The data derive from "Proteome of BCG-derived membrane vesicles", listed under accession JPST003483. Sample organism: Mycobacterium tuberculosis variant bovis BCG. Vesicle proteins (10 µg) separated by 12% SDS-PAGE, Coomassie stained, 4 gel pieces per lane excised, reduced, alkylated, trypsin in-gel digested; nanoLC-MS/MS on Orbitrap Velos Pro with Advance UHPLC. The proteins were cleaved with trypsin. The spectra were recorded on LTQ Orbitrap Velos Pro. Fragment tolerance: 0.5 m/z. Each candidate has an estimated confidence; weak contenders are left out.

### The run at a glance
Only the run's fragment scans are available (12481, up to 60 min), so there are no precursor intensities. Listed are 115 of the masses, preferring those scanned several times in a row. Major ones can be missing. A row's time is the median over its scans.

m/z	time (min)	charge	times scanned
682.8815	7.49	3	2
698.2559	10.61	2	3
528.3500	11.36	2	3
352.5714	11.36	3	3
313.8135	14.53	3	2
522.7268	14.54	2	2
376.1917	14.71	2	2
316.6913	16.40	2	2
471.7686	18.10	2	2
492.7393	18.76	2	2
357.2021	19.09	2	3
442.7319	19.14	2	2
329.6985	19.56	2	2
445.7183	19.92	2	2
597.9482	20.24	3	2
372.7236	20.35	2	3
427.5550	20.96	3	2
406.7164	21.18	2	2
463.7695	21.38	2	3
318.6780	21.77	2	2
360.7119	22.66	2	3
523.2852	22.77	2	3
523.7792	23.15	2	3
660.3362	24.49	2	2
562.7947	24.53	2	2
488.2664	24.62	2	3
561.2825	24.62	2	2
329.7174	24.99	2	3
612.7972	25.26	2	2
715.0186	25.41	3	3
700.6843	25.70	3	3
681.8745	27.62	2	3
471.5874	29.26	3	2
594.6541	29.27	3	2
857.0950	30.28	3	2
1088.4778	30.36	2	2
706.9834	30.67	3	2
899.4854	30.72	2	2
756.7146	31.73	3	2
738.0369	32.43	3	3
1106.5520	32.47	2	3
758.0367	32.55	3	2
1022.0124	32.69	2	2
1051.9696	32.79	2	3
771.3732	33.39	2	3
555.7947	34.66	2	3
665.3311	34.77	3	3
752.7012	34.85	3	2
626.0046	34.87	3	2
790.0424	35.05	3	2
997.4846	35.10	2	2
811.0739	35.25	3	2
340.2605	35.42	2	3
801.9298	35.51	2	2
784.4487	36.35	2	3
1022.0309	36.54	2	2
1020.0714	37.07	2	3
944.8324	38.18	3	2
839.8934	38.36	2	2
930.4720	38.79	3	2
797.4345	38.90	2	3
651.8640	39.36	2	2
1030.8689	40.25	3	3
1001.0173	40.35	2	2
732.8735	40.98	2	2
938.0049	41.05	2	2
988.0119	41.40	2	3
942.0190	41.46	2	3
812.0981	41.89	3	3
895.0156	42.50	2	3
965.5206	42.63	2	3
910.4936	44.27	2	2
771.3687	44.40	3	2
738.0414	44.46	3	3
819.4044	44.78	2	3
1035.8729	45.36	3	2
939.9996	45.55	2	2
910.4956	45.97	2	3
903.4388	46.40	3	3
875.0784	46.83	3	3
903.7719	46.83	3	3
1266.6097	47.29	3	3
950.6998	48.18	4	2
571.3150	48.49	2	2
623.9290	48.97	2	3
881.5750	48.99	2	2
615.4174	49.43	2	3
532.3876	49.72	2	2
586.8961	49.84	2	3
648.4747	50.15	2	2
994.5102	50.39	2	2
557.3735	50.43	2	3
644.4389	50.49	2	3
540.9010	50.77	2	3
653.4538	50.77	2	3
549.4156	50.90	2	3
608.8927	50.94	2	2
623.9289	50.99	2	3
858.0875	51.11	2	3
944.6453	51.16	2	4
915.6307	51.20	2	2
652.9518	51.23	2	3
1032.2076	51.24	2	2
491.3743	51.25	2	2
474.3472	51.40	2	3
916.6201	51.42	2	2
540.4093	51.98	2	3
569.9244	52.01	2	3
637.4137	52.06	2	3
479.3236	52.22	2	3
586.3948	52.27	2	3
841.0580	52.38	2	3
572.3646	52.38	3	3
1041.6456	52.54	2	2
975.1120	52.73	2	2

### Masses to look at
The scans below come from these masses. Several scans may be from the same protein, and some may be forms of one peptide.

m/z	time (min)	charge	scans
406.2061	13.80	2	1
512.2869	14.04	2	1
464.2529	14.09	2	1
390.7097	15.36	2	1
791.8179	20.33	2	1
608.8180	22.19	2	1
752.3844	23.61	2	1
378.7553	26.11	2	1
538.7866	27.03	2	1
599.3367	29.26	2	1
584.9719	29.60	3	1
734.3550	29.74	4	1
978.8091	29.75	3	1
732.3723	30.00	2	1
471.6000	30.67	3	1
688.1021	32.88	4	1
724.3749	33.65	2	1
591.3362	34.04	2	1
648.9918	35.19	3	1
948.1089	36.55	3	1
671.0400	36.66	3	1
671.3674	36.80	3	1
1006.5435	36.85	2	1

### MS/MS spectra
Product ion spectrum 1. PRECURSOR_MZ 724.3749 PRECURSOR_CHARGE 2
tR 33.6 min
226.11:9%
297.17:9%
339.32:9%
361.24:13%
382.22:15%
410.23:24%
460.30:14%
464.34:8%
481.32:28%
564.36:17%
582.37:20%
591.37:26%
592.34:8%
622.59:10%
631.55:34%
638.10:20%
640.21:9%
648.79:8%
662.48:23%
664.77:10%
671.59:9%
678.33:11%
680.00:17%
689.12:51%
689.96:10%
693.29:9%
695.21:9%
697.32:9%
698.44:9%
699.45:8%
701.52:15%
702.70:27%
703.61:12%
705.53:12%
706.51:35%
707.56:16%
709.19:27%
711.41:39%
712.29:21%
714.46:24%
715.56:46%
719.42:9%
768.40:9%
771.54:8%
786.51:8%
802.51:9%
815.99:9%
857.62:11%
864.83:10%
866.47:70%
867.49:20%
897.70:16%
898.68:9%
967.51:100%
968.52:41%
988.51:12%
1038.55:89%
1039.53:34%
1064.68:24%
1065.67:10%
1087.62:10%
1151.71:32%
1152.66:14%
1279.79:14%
Call: APQIATFGAMVADR
Estimated probability: 99%
Competing matches: n/a
Source protein: Uncharacterized GMC-type oxidoreductase Rv0492c (Rv0492c, P9WMV7)
Peak annotations:
361.24: y3
460.30: y4
591.37: y5
662.48: y6
719.42: y7
866.47: y8
967.51: y9
1038.55: y10
1151.71: y11
1279.79: y12
689.12: y13²⁺
297.17: b3
410.23: b4
481.32: b5
582.37: b6
786.51: b8
857.62: b9
988.51: b10
1087.62: b11
631.55: y12-H2O²⁺
464.34: b5-NH3
564.36: b6-H2O
711.41: b7-H2O
768.40: b8-H2O
382.22: a4
715.56: precursor-H2O²⁺
592.34: y5 M+1
712.29: b7-H2O M+1
867.49: y8 M+1
968.52: y9 M+1
1039.53: y10 M+1
1152.66: y11 M+1

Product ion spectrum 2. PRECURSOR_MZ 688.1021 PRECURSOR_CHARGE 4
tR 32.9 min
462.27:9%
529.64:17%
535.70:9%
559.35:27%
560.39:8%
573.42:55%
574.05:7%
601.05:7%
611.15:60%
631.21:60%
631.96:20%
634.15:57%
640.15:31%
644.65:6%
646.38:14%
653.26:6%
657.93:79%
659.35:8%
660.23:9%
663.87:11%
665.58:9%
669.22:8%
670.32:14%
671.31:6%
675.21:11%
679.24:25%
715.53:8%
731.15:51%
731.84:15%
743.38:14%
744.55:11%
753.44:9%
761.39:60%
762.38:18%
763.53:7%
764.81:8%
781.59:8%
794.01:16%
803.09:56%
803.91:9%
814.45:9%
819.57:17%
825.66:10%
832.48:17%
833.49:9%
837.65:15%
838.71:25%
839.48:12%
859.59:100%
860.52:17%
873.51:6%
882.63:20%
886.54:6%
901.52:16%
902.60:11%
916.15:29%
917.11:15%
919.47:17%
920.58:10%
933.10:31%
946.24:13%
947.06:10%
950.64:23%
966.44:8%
Call: AQEHDAARPDAELTVILSADSPSVTR
Estimated probability: 90%
Competing matches: n/a
Source protein: Uncharacterized GMC-type oxidoreductase Rv0492c (Rv0492c, P9WMV7)
Peak annotations:
462.27: y4
559.35: y5
646.38: y6
761.39: y7
832.48: y8
919.47: y9
753.44: b14²⁺
803.09: b15²⁺
859.59: b16²⁺
916.15: b17²⁺
611.15: b17³⁺
640.15: b18³⁺
731.15: b21³⁺
743.38: y7-H2O
814.45: y8-H2O
573.42: b16³⁺ or y11²⁺
560.39: y5 M+1
762.38: y7 M+1
833.49: y8 M+1
920.58: y9 M+1

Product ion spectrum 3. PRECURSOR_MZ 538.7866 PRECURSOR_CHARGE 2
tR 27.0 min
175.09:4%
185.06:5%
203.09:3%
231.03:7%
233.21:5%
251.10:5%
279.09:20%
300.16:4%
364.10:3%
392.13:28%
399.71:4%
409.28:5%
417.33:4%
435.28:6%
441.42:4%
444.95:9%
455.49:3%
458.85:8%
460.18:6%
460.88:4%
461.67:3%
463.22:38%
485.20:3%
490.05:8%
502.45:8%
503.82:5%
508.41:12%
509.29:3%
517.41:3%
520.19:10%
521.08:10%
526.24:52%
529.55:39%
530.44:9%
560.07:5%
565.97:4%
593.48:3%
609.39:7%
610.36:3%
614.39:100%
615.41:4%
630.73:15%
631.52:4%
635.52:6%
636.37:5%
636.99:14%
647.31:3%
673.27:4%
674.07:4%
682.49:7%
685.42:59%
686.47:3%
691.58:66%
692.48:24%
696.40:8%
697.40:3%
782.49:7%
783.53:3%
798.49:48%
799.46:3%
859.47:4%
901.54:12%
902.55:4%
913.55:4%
Call: YDIAPGEIAK
Estimated probability: 99%
Competing matches: n/a
Source protein: Uncharacterized GMC-type oxidoreductase Rv0492c (Rv0492c, P9WMV7)
Peak annotations:
517.41: y5
614.39: y6
685.42: y7
798.49: y8
399.71: y8²⁺
913.55: y9
279.09: b2
392.13: b3
463.22: b4
859.47: b8
251.10: a2
364.10: a3
435.28: a4
529.55: precursor-H2O²⁺
615.41: y6 M+1
686.47: y7 M+1
799.46: y8 M+1

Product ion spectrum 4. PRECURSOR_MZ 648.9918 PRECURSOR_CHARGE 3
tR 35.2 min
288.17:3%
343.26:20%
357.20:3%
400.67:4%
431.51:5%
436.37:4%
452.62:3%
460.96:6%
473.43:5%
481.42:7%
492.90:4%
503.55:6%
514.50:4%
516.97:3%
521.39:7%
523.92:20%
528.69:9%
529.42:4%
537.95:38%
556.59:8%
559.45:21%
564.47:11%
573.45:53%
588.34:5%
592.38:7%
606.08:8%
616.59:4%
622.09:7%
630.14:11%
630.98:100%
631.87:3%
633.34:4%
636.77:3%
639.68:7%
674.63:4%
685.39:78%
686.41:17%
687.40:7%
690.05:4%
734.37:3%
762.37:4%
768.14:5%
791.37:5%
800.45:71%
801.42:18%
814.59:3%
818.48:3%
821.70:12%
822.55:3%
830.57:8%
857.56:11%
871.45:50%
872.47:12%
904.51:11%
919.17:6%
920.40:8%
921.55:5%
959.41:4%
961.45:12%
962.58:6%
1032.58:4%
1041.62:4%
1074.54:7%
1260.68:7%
Call: WRDEFGLGLADPDQLGR
Estimated probability: 99%
Competing matches: n/a
Source protein: Uncharacterized GMC-type oxidoreductase Rv0492c (Rv0492c, P9WMV7)
Peak annotations:
473.43: y4
588.34: y5
685.39: y6
800.45: y7
871.45: y8
436.37: y8²⁺
492.90: y9²⁺
1041.62: y10
521.39: y10²⁺
343.26: b2
734.37: b5
791.37: b6
904.51: b7
961.45: b8
481.42: b8²⁺
1074.54: b9
537.95: b9²⁺
573.45: b10²⁺
1260.68: b11
630.98: b11²⁺
857.56: b15²⁺
564.47: b10-H2O²⁺
686.41: y6 M+1
801.42: y7 M+1
872.47: y8 M+1
962.58: b8 M+1

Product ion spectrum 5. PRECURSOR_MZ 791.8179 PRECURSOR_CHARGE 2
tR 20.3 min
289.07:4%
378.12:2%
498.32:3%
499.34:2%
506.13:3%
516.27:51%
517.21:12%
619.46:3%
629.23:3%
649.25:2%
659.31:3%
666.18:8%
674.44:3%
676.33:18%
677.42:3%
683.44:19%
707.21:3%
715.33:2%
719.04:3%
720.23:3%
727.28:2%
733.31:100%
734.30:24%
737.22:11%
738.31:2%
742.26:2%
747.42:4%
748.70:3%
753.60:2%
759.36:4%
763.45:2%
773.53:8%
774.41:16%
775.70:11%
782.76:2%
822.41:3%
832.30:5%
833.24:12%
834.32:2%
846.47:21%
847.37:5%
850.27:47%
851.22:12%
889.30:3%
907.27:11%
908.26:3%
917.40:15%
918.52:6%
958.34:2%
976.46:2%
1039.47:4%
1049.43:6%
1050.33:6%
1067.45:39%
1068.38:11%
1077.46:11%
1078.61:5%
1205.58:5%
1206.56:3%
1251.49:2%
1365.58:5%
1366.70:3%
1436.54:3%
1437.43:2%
Call: GC(+57.02)C(+57.02)QC(+57.02)AIGC(+57.02)PSNAK
Estimated probability: 99%
Competing matches: n/a
Source protein: Uncharacterized GMC-type oxidoreductase Rv0492c (Rv0492c, P9WMV7)
Peak annotations:
516.27: y5
676.33: y6
733.31: y7
846.47: y8
917.40: y9
1077.46: y10
1205.58: y11
683.44: y12²⁺
763.45: y13²⁺
378.12: b3
506.13: b4
666.18: b5
737.22: b6
850.27: b7
907.27: b8
1067.45: b9
1251.49: b11
1436.54: b13
498.32: y5-H2O
659.31: y6-NH3
715.33: y7-H2O
649.25: b5-NH3
720.23: b6-NH3
832.30: b7-H2O
833.24: b7-NH3
889.30: b8-H2O
1049.43: b9-H2O
822.41: a7
517.21: y5 M+1
677.42: y6 M+1
734.30: y7 M+1
738.31: b6 M+1
834.32: b7-NH3 M+1
847.37: y8 M+1
851.22: b7 M+1
908.26: b8 M+1
918.52: y9 M+1
1068.38: b9 M+1
1078.61: y10 M+1
1206.56: y11 M+1
1437.43: b13 M+1

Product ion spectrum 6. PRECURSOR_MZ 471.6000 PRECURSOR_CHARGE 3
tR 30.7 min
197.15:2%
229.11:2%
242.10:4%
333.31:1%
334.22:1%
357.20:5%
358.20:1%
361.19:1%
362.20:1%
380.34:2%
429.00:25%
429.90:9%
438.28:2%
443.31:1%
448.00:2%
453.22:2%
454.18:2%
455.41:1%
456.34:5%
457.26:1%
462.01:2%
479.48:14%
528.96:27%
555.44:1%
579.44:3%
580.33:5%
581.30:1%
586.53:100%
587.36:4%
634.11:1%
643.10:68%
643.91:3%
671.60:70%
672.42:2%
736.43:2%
Call: AGLDVVVLEEGRR
Estimated probability: 99%
Competing matches: n/a
Source protein: Uncharacterized GMC-type oxidoreductase Rv0492c (Rv0492c, P9WMV7)
Peak annotations:
479.48: y8²⁺
528.96: y9²⁺
586.53: y10²⁺
643.10: y11²⁺
429.00: y11³⁺
671.60: y12²⁺
242.10: b3
357.20: b4
456.34: b5
358.20: b4 M+1
457.26: b5 M+1

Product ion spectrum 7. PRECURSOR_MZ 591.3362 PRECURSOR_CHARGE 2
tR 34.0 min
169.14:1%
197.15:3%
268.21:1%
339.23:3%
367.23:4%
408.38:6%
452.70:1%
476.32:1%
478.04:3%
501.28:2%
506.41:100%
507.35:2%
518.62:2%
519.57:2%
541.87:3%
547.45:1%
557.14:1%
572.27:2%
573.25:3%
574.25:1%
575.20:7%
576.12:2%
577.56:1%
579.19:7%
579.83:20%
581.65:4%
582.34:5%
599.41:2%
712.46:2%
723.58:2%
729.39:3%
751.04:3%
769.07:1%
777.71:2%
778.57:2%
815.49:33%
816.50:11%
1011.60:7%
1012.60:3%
Call: VAPVPLEIMGR
Estimated probability: 99%
Competing matches: n/a
Source protein: Uncharacterized GMC-type oxidoreductase Rv0492c (Rv0492c, P9WMV7)
Peak annotations:
476.32: y4
815.49: y7
408.38: y7²⁺
1011.60: y9
506.41: y9²⁺
541.87: y10²⁺
367.23: b4
339.23: a4
582.34: precursor-H2O²⁺
816.50: y7 M+1
1012.60: y9 M+1

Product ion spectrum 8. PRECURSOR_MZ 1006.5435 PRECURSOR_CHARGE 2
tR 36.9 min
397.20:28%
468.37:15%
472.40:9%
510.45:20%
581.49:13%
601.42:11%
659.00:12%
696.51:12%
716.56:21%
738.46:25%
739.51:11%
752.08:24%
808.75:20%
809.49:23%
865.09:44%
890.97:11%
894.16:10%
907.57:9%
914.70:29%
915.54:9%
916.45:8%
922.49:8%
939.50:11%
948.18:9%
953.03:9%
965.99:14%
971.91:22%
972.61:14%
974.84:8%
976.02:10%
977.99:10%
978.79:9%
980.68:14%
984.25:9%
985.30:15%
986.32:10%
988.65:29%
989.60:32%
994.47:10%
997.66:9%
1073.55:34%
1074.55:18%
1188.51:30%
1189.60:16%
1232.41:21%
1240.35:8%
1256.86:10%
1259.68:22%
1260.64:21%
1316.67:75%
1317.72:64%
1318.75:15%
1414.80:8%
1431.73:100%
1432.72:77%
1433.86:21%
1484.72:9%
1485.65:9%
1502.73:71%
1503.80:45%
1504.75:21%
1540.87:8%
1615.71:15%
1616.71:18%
Call: AIVLLAN(+0.98)GADTYAHELLAR
Estimated probability: 99%
Competing matches: n/a
Source protein: Uncharacterized GMC-type oxidoreductase Rv0492c (Rv0492c, P9WMV7)
Peak annotations:
472.40: y4
601.42: y5
738.46: y6
809.49: y7
972.61: y8
1073.55: y9
1188.51: y10
1259.68: y11
1316.67: y12
659.00: y12²⁺
1431.73: y13
716.56: y13²⁺
1502.73: y14
752.08: y14²⁺
1615.71: y15
865.09: y16²⁺
914.70: y17²⁺
397.20: b4
510.45: b5
581.49: b6
696.51: b7
939.50: b10
1540.87: b15
1484.72: y14-H2O
922.49: b10-NH3
997.66: precursor-H2O²⁺
739.51: y6 M+1
1074.55: y9 M+1
1189.60: y10 M+1
1260.64: y11 M+1
1317.72: y12 M+1
1432.72: y13 M+1
1503.80: y14 M+1
1616.71: y15 M+1

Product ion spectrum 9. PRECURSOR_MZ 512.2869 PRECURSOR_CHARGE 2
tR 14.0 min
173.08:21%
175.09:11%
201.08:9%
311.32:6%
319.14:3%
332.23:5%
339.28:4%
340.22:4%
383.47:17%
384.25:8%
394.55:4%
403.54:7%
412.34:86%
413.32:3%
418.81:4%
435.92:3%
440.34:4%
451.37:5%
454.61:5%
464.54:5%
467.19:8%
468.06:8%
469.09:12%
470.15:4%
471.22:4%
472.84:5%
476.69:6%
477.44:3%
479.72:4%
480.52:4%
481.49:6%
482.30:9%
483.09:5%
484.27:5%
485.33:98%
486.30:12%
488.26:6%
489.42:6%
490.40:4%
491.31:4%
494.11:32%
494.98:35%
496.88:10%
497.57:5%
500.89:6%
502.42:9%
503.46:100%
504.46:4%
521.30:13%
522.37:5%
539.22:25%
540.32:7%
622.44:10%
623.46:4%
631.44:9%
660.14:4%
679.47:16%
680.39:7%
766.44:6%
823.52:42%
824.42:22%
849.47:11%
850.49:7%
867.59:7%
Call: SIGSGHPAK(+14.02)R
Estimated probability: 85%
Competing matches: other [15%]
Source protein: Uncharacterized protein Rv2197c (Rv2197c, P9WLI9)
Peak annotations:
175.09: y1
485.33: y4
622.44: y5
679.47: y6
340.22: y6²⁺
766.44: y7
823.52: y8
412.34: y8²⁺
469.09: y9²⁺
201.08: b2
539.22: b6
849.47: b9
521.30: b6-H2O
173.08: a2
503.46: precursor-H2O²⁺
486.30: y4 M+1
522.37: b6-H2O M+1
540.32: b6 M+1
623.46: y5 M+1
680.39: y6 M+1
824.42: y8 M+1
850.49: b9 M+1

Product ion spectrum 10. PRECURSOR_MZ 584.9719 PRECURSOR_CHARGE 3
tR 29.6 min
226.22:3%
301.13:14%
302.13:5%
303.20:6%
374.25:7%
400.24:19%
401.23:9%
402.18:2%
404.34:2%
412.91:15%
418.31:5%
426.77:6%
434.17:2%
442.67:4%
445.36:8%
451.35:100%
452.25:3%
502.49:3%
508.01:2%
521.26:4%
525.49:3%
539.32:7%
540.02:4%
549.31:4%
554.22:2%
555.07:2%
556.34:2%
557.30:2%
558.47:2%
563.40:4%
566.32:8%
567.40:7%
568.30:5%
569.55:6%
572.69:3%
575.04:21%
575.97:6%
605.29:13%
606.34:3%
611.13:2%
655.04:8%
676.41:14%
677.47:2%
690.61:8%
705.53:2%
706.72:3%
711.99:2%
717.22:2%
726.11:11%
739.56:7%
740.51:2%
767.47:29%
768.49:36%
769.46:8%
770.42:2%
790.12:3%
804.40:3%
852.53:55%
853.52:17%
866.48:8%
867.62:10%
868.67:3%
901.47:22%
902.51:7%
Call: FGVHLNALPQAC(+57.02)AAGAR
Estimated probability: 99%
Competing matches: n/a
Source protein: Uncharacterized GMC-type oxidoreductase Rv0492c (Rv0492c, P9WMV7)
Peak annotations:
303.20: y3
374.25: y4
445.36: y5
605.29: y6
676.41: y7
804.40: y8
901.47: y9
451.35: y9²⁺
508.01: y10²⁺
739.56: b7
852.53: b8
426.77: b8²⁺
539.32: b10²⁺
575.04: b11²⁺
655.04: b12²⁺
690.61: b13²⁺
726.11: b14²⁺
790.12: b16²⁺
606.34: y6 M+1
677.47: y7 M+1
740.51: b7 M+1
853.52: b8 M+1
902.51: y9 M+1

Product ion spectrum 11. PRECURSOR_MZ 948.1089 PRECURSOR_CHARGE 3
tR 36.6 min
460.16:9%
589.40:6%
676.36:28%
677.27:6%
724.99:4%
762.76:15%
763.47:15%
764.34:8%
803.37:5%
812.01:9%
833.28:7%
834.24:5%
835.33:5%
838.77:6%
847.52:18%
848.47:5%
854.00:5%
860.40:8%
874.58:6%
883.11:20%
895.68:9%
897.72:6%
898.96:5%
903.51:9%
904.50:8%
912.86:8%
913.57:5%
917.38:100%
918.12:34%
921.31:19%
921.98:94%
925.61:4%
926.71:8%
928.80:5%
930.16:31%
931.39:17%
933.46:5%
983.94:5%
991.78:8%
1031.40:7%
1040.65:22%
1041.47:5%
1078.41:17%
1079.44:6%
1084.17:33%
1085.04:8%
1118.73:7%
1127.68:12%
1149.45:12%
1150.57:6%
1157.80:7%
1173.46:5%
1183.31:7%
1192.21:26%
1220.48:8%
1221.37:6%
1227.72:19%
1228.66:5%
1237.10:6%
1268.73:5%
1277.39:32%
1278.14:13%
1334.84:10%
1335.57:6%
Call: AVAESAPVQHADAFEVAAEWSSEAVDR
Estimated probability: 99%
Competing matches: n/a
Source protein: Uncharacterized protein Rv2197c (Rv2197c, P9WLI9)
Peak annotations:
460.16: y4
676.36: y6
763.47: y7
1078.41: y9
1149.45: y10
1220.48: y11
724.99: y13²⁺
762.76: b15²⁺
812.01: b16²⁺
847.52: b17²⁺
883.11: b18²⁺
1040.65: b20²⁺
1084.17: b21²⁺
1127.68: b22²⁺
1192.21: b23²⁺
1277.39: b25²⁺
1334.84: b26²⁺
835.33: b9-H2O
1227.72: b24²⁺ or y23-H2O²⁺
677.27: y6 M+1
764.34: y7 M+1
1079.44: y9 M+1
1150.57: y10 M+1
1221.37: y11 M+1

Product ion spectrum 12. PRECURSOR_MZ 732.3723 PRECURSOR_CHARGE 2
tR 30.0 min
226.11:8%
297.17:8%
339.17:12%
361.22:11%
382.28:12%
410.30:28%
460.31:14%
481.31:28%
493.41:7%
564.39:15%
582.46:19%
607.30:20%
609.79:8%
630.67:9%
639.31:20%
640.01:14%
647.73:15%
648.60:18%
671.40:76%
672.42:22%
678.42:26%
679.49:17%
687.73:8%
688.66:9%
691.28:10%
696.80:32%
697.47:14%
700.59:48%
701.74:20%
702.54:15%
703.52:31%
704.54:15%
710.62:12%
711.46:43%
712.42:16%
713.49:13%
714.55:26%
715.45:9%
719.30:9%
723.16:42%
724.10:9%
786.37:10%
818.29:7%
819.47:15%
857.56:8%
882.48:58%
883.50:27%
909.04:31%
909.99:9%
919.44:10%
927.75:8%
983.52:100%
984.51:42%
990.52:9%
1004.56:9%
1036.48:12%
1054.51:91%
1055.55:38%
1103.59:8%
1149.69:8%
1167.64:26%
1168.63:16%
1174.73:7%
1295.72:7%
Relative to scan 1, the neutral mass is about 15.99 Da heavier. Recurring here: that scan's b3, b4, b5, b6, b8, b9, y3 and y4. Shifted by that mass: that scan's b10 to 1004.56, b11 to 1103.59, y5 to 607.30, y6 to 678.42, y8 to 882.48.
Call: APQIATFGAM(+15.99)VADR
Estimated probability: 99%
Competing matches: n/a
Source protein: Uncharacterized GMC-type oxidoreductase Rv0492c (Rv0492c, P9WMV7)
Peak annotations:
361.22: y3
460.31: y4
607.30: y5
678.42: y6
882.48: y8
983.52: y9
1054.51: y10
1167.64: y11
1295.72: y12
648.60: y12²⁺
696.80: y13²⁺
297.17: b3
410.30: b4
481.31: b5
582.46: b6
786.37: b8
857.56: b9
1004.56: b10
1103.59: b11
1174.73: b12
1149.69: y11-H2O
564.39: b6-H2O
711.46: b7-H2O
382.28: a4
723.16: precursor-H2O²⁺
883.50: y8 M+1
984.51: y9 M+1
1055.55: y10 M+1
1168.63: y11 M+1

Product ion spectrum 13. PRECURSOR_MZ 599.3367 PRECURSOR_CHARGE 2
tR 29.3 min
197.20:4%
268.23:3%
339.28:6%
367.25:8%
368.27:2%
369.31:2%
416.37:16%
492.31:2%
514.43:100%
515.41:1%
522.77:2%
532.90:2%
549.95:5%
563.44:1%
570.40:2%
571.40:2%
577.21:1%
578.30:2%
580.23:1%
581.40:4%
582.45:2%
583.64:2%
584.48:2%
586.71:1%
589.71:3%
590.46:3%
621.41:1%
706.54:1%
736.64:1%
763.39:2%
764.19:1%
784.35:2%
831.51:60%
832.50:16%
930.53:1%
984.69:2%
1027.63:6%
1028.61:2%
Relative to scan 7, the neutral mass is about 16.00 Da heavier. Recurring here: that scan's b4. Moved by the same mass, divided by the ion's charge: that scan's y4 to 492.31, y7 to 831.51, y7²⁺ to 416.37, y9 to 1027.63, y9²⁺ to 514.43.
Call: VAPVPLEIM(+15.99)GR
Estimated probability: 99%
Competing matches: n/a
Source protein: Uncharacterized GMC-type oxidoreductase Rv0492c (Rv0492c, P9WMV7)
Peak annotations:
492.31: y4
831.51: y7
416.37: y7²⁺
1027.63: y9
514.43: y9²⁺
549.95: y10²⁺
268.23: b3
367.25: b4
339.28: a4
368.27: b4 M+1
832.50: y7 M+1
1028.61: y9 M+1

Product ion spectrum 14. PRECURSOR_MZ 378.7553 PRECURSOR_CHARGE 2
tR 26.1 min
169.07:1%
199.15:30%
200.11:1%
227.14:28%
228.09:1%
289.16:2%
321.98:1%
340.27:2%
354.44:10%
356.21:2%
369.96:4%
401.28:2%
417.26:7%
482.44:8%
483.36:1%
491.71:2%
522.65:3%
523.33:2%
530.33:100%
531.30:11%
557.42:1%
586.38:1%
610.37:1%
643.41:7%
Call: LLLQAAK
Estimated probability: 99%
Competing matches: n/a
Source protein: Uncharacterized GMC-type oxidoreductase Rv0492c (Rv0492c, P9WMV7)
Peak annotations:
289.16: y3
417.26: y4
530.33: y5
643.41: y6
227.14: b2
340.27: b3
610.37: b6
199.15: a2
369.96: precursor-H2O²⁺
531.30: y5 M+1

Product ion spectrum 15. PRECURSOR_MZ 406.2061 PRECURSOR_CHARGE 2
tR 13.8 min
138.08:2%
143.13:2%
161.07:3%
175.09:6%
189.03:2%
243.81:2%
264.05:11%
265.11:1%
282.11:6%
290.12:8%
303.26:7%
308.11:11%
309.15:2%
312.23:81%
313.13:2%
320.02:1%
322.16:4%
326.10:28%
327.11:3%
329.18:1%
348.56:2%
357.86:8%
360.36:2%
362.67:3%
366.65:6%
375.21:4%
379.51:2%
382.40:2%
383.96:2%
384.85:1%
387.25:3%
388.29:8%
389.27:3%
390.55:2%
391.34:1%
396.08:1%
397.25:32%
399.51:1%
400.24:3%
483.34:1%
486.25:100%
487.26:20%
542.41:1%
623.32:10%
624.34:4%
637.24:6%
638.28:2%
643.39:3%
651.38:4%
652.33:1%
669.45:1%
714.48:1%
Call: STHPVDR
Estimated probability: 99%
Competing matches: n/a
Source protein: Uncharacterized GMC-type oxidoreductase Rv0492c (Rv0492c, P9WMV7)
Peak annotations:
175.09: y1
290.12: y2
486.25: y4
623.32: y5
312.23: y5²⁺
362.67: y6²⁺
326.10: b3
637.24: b6
308.11: b3-H2O
161.07: a2
397.25: precursor-H2O²⁺
487.26: y4 M+1
624.34: y5 M+1
638.28: b6 M+1

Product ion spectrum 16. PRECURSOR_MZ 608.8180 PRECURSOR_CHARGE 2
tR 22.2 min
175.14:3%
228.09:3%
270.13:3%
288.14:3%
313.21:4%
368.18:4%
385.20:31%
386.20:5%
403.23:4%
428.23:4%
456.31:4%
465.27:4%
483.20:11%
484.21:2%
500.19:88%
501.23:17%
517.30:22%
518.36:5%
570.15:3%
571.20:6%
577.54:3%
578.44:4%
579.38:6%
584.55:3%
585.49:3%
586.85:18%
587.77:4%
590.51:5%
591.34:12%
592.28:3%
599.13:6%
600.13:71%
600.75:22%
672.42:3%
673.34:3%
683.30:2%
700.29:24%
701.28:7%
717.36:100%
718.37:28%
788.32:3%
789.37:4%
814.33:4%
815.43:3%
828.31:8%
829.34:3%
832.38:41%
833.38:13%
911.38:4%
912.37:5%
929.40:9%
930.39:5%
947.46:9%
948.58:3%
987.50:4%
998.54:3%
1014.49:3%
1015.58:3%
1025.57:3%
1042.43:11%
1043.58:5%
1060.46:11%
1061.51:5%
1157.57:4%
Call: RLDDAEQTLR
Estimated probability: 99%
Competing matches: n/a
Source protein: Uncharacterized GMC-type oxidoreductase Rv0492c (Rv0492c, P9WMV7)
Peak annotations:
175.14: y1
288.14: y2
517.30: y4
717.36: y6
832.38: y7
947.46: y8
1060.46: y9
385.20: b3
500.19: b4
571.20: b5
700.29: b6
828.31: b7
929.40: b8
1042.43: b9
814.33: y7-H2O
368.18: b3-NH3
483.20: b4-NH3
683.30: b6-NH3
911.38: b8-H2O
912.37: b8-NH3
1014.49: a9
600.13: precursor-H2O²⁺
600.75: precursor-NH3²⁺
386.20: b3 M+1
484.21: b4-NH3 M+1
501.23: b4 M+1
518.36: y4 M+1
701.28: b6 M+1
718.37: y6 M+1
829.34: b7 M+1
833.38: y7 M+1
948.58: y8 M+1
1043.58: b9 M+1
1061.51: y9 M+1

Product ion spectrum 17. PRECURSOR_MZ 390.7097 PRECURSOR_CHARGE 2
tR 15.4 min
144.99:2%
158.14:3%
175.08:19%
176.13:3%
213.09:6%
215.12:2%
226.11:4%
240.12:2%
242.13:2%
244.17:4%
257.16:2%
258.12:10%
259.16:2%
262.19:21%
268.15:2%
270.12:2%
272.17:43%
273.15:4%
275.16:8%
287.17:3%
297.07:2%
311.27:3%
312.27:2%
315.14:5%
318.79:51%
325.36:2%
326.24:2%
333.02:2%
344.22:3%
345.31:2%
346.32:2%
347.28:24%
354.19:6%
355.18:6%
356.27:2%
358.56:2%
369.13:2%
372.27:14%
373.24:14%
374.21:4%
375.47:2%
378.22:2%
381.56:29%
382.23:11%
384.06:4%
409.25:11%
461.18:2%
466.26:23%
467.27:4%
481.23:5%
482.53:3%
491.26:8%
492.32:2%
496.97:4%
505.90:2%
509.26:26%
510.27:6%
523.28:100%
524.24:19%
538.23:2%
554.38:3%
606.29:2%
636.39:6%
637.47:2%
Call: SGLGGHPR
Estimated probability: 99%
Competing matches: n/a
Source protein: Uncharacterized GMC-type oxidoreductase Rv0492c (Rv0492c, P9WMV7)
Peak annotations:
175.08: y1
272.17: y2
409.25: y3
466.26: y4
523.28: y5
262.19: y5²⁺
636.39: y6
318.79: y6²⁺
347.28: y7²⁺
144.99: b2
258.12: b3
315.14: b4
372.27: b5
509.26: b6
606.29: b7
158.14: y1-NH3
297.07: b4-H2O
354.19: b5-H2O
491.26: b6-H2O
287.17: a4
344.22: a5
481.23: a6
381.56: precursor-H2O²⁺
467.27: y4 M+1
492.32: b6-H2O M+1
510.27: b6 M+1
524.24: y5 M+1
637.47: y6 M+1

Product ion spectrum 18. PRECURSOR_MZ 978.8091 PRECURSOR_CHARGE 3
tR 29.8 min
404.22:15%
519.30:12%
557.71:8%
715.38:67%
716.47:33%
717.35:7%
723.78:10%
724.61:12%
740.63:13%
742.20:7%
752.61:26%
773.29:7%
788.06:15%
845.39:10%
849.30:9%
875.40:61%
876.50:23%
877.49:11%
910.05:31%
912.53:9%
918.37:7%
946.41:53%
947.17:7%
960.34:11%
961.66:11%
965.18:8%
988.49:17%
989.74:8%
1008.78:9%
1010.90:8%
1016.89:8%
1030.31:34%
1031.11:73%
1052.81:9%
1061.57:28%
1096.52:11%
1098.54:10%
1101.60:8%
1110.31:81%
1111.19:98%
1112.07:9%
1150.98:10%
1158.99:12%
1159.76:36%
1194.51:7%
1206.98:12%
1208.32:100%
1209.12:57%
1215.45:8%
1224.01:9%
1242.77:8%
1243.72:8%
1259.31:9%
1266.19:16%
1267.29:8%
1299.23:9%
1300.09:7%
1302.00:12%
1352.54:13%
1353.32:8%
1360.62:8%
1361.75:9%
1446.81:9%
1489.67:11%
Call: SLHLAAFHPTGTAAAGADEQLC(+57.02)PVDATGR
Estimated probability: 99%
Competing matches: n/a
Source protein: Uncharacterized GMC-type oxidoreductase Rv0492c (Rv0492c, P9WMV7)
Peak annotations:
404.22: y4
519.30: y5
715.38: y7
875.40: y8
988.49: y9
1360.62: y12
1206.98: y24²⁺
1242.77: y25²⁺
1299.23: y26²⁺
1446.81: b15
723.78: b15²⁺
752.61: b16²⁺
788.06: b17²⁺
845.39: b18²⁺
910.05: b19²⁺
1030.31: b21²⁺
1110.31: b22²⁺
1158.99: b23²⁺
773.29: b23³⁺
1208.32: b24²⁺
1266.19: b25²⁺
1302.00: b26²⁺
1352.54: b27²⁺
965.18: b20-H2O²⁺
1101.60: b22-H2O²⁺
716.47: y7 M+1
876.50: y8 M+1
1361.75: y12 M+1

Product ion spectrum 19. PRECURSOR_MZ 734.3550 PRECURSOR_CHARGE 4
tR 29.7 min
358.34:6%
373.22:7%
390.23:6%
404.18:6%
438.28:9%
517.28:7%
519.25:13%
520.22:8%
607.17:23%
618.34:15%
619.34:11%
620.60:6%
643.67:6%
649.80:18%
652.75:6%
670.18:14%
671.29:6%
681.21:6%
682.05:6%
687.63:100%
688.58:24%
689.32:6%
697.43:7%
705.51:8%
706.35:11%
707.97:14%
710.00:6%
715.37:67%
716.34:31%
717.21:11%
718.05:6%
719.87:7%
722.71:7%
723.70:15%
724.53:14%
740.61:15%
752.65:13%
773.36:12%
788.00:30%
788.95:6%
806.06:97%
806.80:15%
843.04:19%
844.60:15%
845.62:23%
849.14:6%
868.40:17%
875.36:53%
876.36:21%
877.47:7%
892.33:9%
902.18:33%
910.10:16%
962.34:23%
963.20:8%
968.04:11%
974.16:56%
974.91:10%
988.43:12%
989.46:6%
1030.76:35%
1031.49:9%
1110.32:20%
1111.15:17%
The same neutral mass as scan 18, at another charge and at about the same time. Recurring here: scan 18's b19²⁺, b21²⁺, b23³⁺, y4, y5, y7, y8 and y9.
Call: SLHLAAFHPTGTAAAGADEQLC(+57.02)PVDATGR
Estimated probability: 90%
Competing matches: n/a
Source protein: Uncharacterized GMC-type oxidoreductase Rv0492c (Rv0492c, P9WMV7)
Peak annotations:
404.18: y4
519.25: y5
618.34: y6
715.37: y7
358.34: y7²⁺
875.36: y8
438.28: y8²⁺
988.43: y9
902.18: y18²⁺
877.47: b8
652.75: b13²⁺
752.65: b16²⁺
788.00: b17²⁺
845.62: b18²⁺
910.10: b19²⁺
607.17: b19³⁺
974.16: b20²⁺
649.80: b20³⁺
1030.76: b21²⁺
687.63: b21³⁺
773.36: b23³⁺
806.06: b24³⁺
844.60: b25³⁺
868.40: b26³⁺
697.43: y7-H2O
716.34: y7 M+1
876.36: y8 M+1
989.46: y9 M+1

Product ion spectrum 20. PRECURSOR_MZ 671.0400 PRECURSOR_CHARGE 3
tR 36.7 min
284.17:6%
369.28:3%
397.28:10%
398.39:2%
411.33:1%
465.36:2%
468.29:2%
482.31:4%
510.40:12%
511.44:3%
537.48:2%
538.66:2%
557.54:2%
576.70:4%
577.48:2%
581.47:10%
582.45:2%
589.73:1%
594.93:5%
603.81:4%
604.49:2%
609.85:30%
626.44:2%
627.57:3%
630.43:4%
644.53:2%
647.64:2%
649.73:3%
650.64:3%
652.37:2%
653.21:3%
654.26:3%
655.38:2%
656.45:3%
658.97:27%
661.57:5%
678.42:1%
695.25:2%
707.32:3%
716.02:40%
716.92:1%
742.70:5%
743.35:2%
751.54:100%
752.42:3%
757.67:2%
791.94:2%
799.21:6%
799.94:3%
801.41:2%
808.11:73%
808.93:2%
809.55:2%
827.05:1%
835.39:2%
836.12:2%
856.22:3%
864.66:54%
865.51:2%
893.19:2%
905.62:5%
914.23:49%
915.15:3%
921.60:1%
Compared with scan 8, this peptide measures about 0.97 Da lighter. The peaks in common include scan 8's b4, b5, b6, y12²⁺, y16²⁺ and y17²⁺.
Call: AIVLLANGADTYAHELLAR
Estimated probability: 99%
Competing matches: n/a
Source protein: Uncharacterized GMC-type oxidoreductase Rv0492c (Rv0492c, P9WMV7)
Peak annotations:
594.93: y10²⁺
630.43: y11²⁺
658.97: y12²⁺
716.02: y13²⁺
751.54: y14²⁺
808.11: y15²⁺
864.66: y16²⁺
914.23: y17²⁺
609.85: y17³⁺
284.17: b3
397.28: b4
510.40: b5
581.47: b6
398.39: b4 M+1
511.44: b5 M+1
582.45: b6 M+1

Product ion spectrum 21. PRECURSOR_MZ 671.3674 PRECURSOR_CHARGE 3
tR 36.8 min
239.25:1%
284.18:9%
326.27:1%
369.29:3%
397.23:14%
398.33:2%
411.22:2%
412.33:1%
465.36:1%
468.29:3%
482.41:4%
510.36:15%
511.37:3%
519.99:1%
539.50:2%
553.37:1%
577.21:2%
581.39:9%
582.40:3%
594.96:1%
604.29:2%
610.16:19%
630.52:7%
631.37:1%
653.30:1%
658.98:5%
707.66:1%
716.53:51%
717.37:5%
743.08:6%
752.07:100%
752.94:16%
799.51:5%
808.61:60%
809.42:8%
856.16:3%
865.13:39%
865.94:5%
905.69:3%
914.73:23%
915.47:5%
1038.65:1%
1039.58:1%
Same neutral mass as scan 8, in a different charge state and at about the same time. The peaks in common include that scan's b4, b5, b6, y12²⁺, y13²⁺, y14²⁺, y16²⁺ and y17²⁺.
Call: AIVLLAN(+0.98)GADTYAHELLAR
Estimated probability: 98%
Competing matches: n/a
Source protein: Uncharacterized GMC-type oxidoreductase Rv0492c (Rv0492c, P9WMV7)
Peak annotations:
630.52: y11²⁺
658.98: y12²⁺
716.53: y13²⁺
752.07: y14²⁺
808.61: y15²⁺
865.13: y16²⁺
914.73: y17²⁺
610.16: y17³⁺
284.18: b3
397.23: b4
510.36: b5
581.39: b6
799.51: y15-H2O²⁺
369.29: a4
482.41: a5
398.33: b4 M+1
511.37: b5 M+1
582.40: b6 M+1

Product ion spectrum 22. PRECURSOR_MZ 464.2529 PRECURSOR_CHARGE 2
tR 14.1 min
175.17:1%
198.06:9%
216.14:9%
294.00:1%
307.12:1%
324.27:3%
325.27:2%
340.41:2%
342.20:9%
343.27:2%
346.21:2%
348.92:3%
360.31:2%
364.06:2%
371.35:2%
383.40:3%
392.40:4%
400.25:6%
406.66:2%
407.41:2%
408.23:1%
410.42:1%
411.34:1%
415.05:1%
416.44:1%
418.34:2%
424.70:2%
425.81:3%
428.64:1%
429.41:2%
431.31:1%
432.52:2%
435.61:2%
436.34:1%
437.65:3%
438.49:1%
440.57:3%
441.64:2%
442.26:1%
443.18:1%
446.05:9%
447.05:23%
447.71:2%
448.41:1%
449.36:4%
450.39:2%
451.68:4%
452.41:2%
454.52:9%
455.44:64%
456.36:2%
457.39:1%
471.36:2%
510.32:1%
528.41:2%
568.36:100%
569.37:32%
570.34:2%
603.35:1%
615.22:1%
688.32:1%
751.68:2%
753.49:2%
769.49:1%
Call: no confident match

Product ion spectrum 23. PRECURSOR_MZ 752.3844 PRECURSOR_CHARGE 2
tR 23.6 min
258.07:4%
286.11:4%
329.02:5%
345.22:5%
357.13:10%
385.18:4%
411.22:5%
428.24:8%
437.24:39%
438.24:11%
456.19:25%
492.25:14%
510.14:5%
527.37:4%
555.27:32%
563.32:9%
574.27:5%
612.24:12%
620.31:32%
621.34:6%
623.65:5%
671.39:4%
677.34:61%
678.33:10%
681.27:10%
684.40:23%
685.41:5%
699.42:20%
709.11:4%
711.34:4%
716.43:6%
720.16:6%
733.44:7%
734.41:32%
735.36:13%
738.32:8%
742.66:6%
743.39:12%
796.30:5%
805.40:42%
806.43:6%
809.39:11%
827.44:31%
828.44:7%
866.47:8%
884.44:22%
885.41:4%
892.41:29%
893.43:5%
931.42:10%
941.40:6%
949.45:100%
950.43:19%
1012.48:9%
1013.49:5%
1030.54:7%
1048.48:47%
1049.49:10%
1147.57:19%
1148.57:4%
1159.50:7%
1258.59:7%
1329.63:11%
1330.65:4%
Call: ADAVVVGSGAGGAM(+15.99)VAR
Estimated probability: 99%
Competing matches: n/a
Source protein: Uncharacterized GMC-type oxidoreductase Rv0492c (Rv0492c, P9WMV7)
Peak annotations:
345.22: y3
492.25: y4
563.32: y5
620.31: y6
677.34: y7
805.40: y9
892.41: y10
949.45: y11
1048.48: y12
1147.57: y13
574.27: y13²⁺
258.07: b3
357.13: b4
456.19: b5
555.27: b6
612.24: b7
699.42: b8
827.44: b10
884.44: b11
941.40: b12
1012.48: b13
1159.50: b14
1258.59: b15
1329.63: b16
931.42: y11-H2O
1030.54: y12-H2O
681.27: b8-H2O
738.32: b9-H2O
809.39: b10-H2O
866.47: b11-H2O
428.24: a5
527.37: a6
671.39: a8
743.39: precursor-H2O²⁺
621.34: y6 M+1
678.33: y7 M+1
806.43: y9 M+1
828.44: b10 M+1
885.41: b11 M+1
893.43: y10 M+1
950.43: y11 M+1
1013.49: b13 M+1
1049.49: y12 M+1
1148.57: y13 M+1
1330.65: b16 M+1

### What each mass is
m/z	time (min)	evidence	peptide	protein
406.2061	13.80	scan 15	STHPVDR	Rv0492c
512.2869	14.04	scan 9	SIGSGHPAK(+14.02)R	Rv2197c
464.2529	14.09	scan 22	unknown	-
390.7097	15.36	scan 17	SGLGGHPR	Rv0492c
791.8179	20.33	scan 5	GC(+57.02)C(+57.02)QC(+57.02)AIGC(+57.02)PSNAK	Rv0492c
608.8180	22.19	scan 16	RLDDAEQTLR	Rv0492c
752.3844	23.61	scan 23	ADAVVVGSGAGGAM(+15.99)VAR	Rv0492c
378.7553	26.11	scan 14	LLLQAAK	Rv0492c
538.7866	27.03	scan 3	YDIAPGEIAK	Rv0492c
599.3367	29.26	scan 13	VAPVPLEIM(+15.99)GR	Rv0492c
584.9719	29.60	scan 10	FGVHLNALPQAC(+57.02)AAGAR	Rv0492c
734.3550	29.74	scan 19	SLHLAAFHPTGTAAAGADEQLC(+57.02)PVDATGR	Rv0492c
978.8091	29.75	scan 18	SLHLAAFHPTGTAAAGADEQLC(+57.02)PVDATGR	Rv0492c
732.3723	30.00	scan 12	APQIATFGAM(+15.99)VADR	Rv0492c
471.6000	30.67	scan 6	AGLDVVVLEEGRR	Rv0492c
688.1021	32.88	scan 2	AQEHDAARPDAELTVILSADSPSVTR	Rv0492c
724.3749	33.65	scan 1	APQIATFGAMVADR	Rv0492c
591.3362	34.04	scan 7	VAPVPLEIMGR	Rv0492c
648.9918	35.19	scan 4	WRDEFGLGLADPDQLGR	Rv0492c
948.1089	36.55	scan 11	AVAESAPVQHADAFEVAAEWSSEAVDR	Rv2197c
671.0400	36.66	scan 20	AIVLLANGADTYAHELLAR	Rv0492c
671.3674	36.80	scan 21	AIVLLAN(+0.98)GADTYAHELLAR	Rv0492c
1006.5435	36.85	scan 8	AIVLLAN(+0.98)GADTYAHELLAR	Rv0492c

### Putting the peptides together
- Scans 1, 2, 3, 4, 5, 6, 7, 8, 10, 12, 13, 14, 15, 16, 17, 18, 19, 20, 21 and 23: 15 peptides of Uncharacterized GMC-type oxidoreductase Rv0492c (Rv0492c, P9WMV7). These scans cover residues 102-163, 168-180, 188-194, 243-280, 284-290, 308-338, 391-398, 470-483, 499-508 and 555-583 of its 629 residues.
- Scans 9 and 11: 2 peptides of Uncharacterized protein Rv2197c (Rv2197c, P9WLI9). These scans cover residues 109-145 of its 214 residues.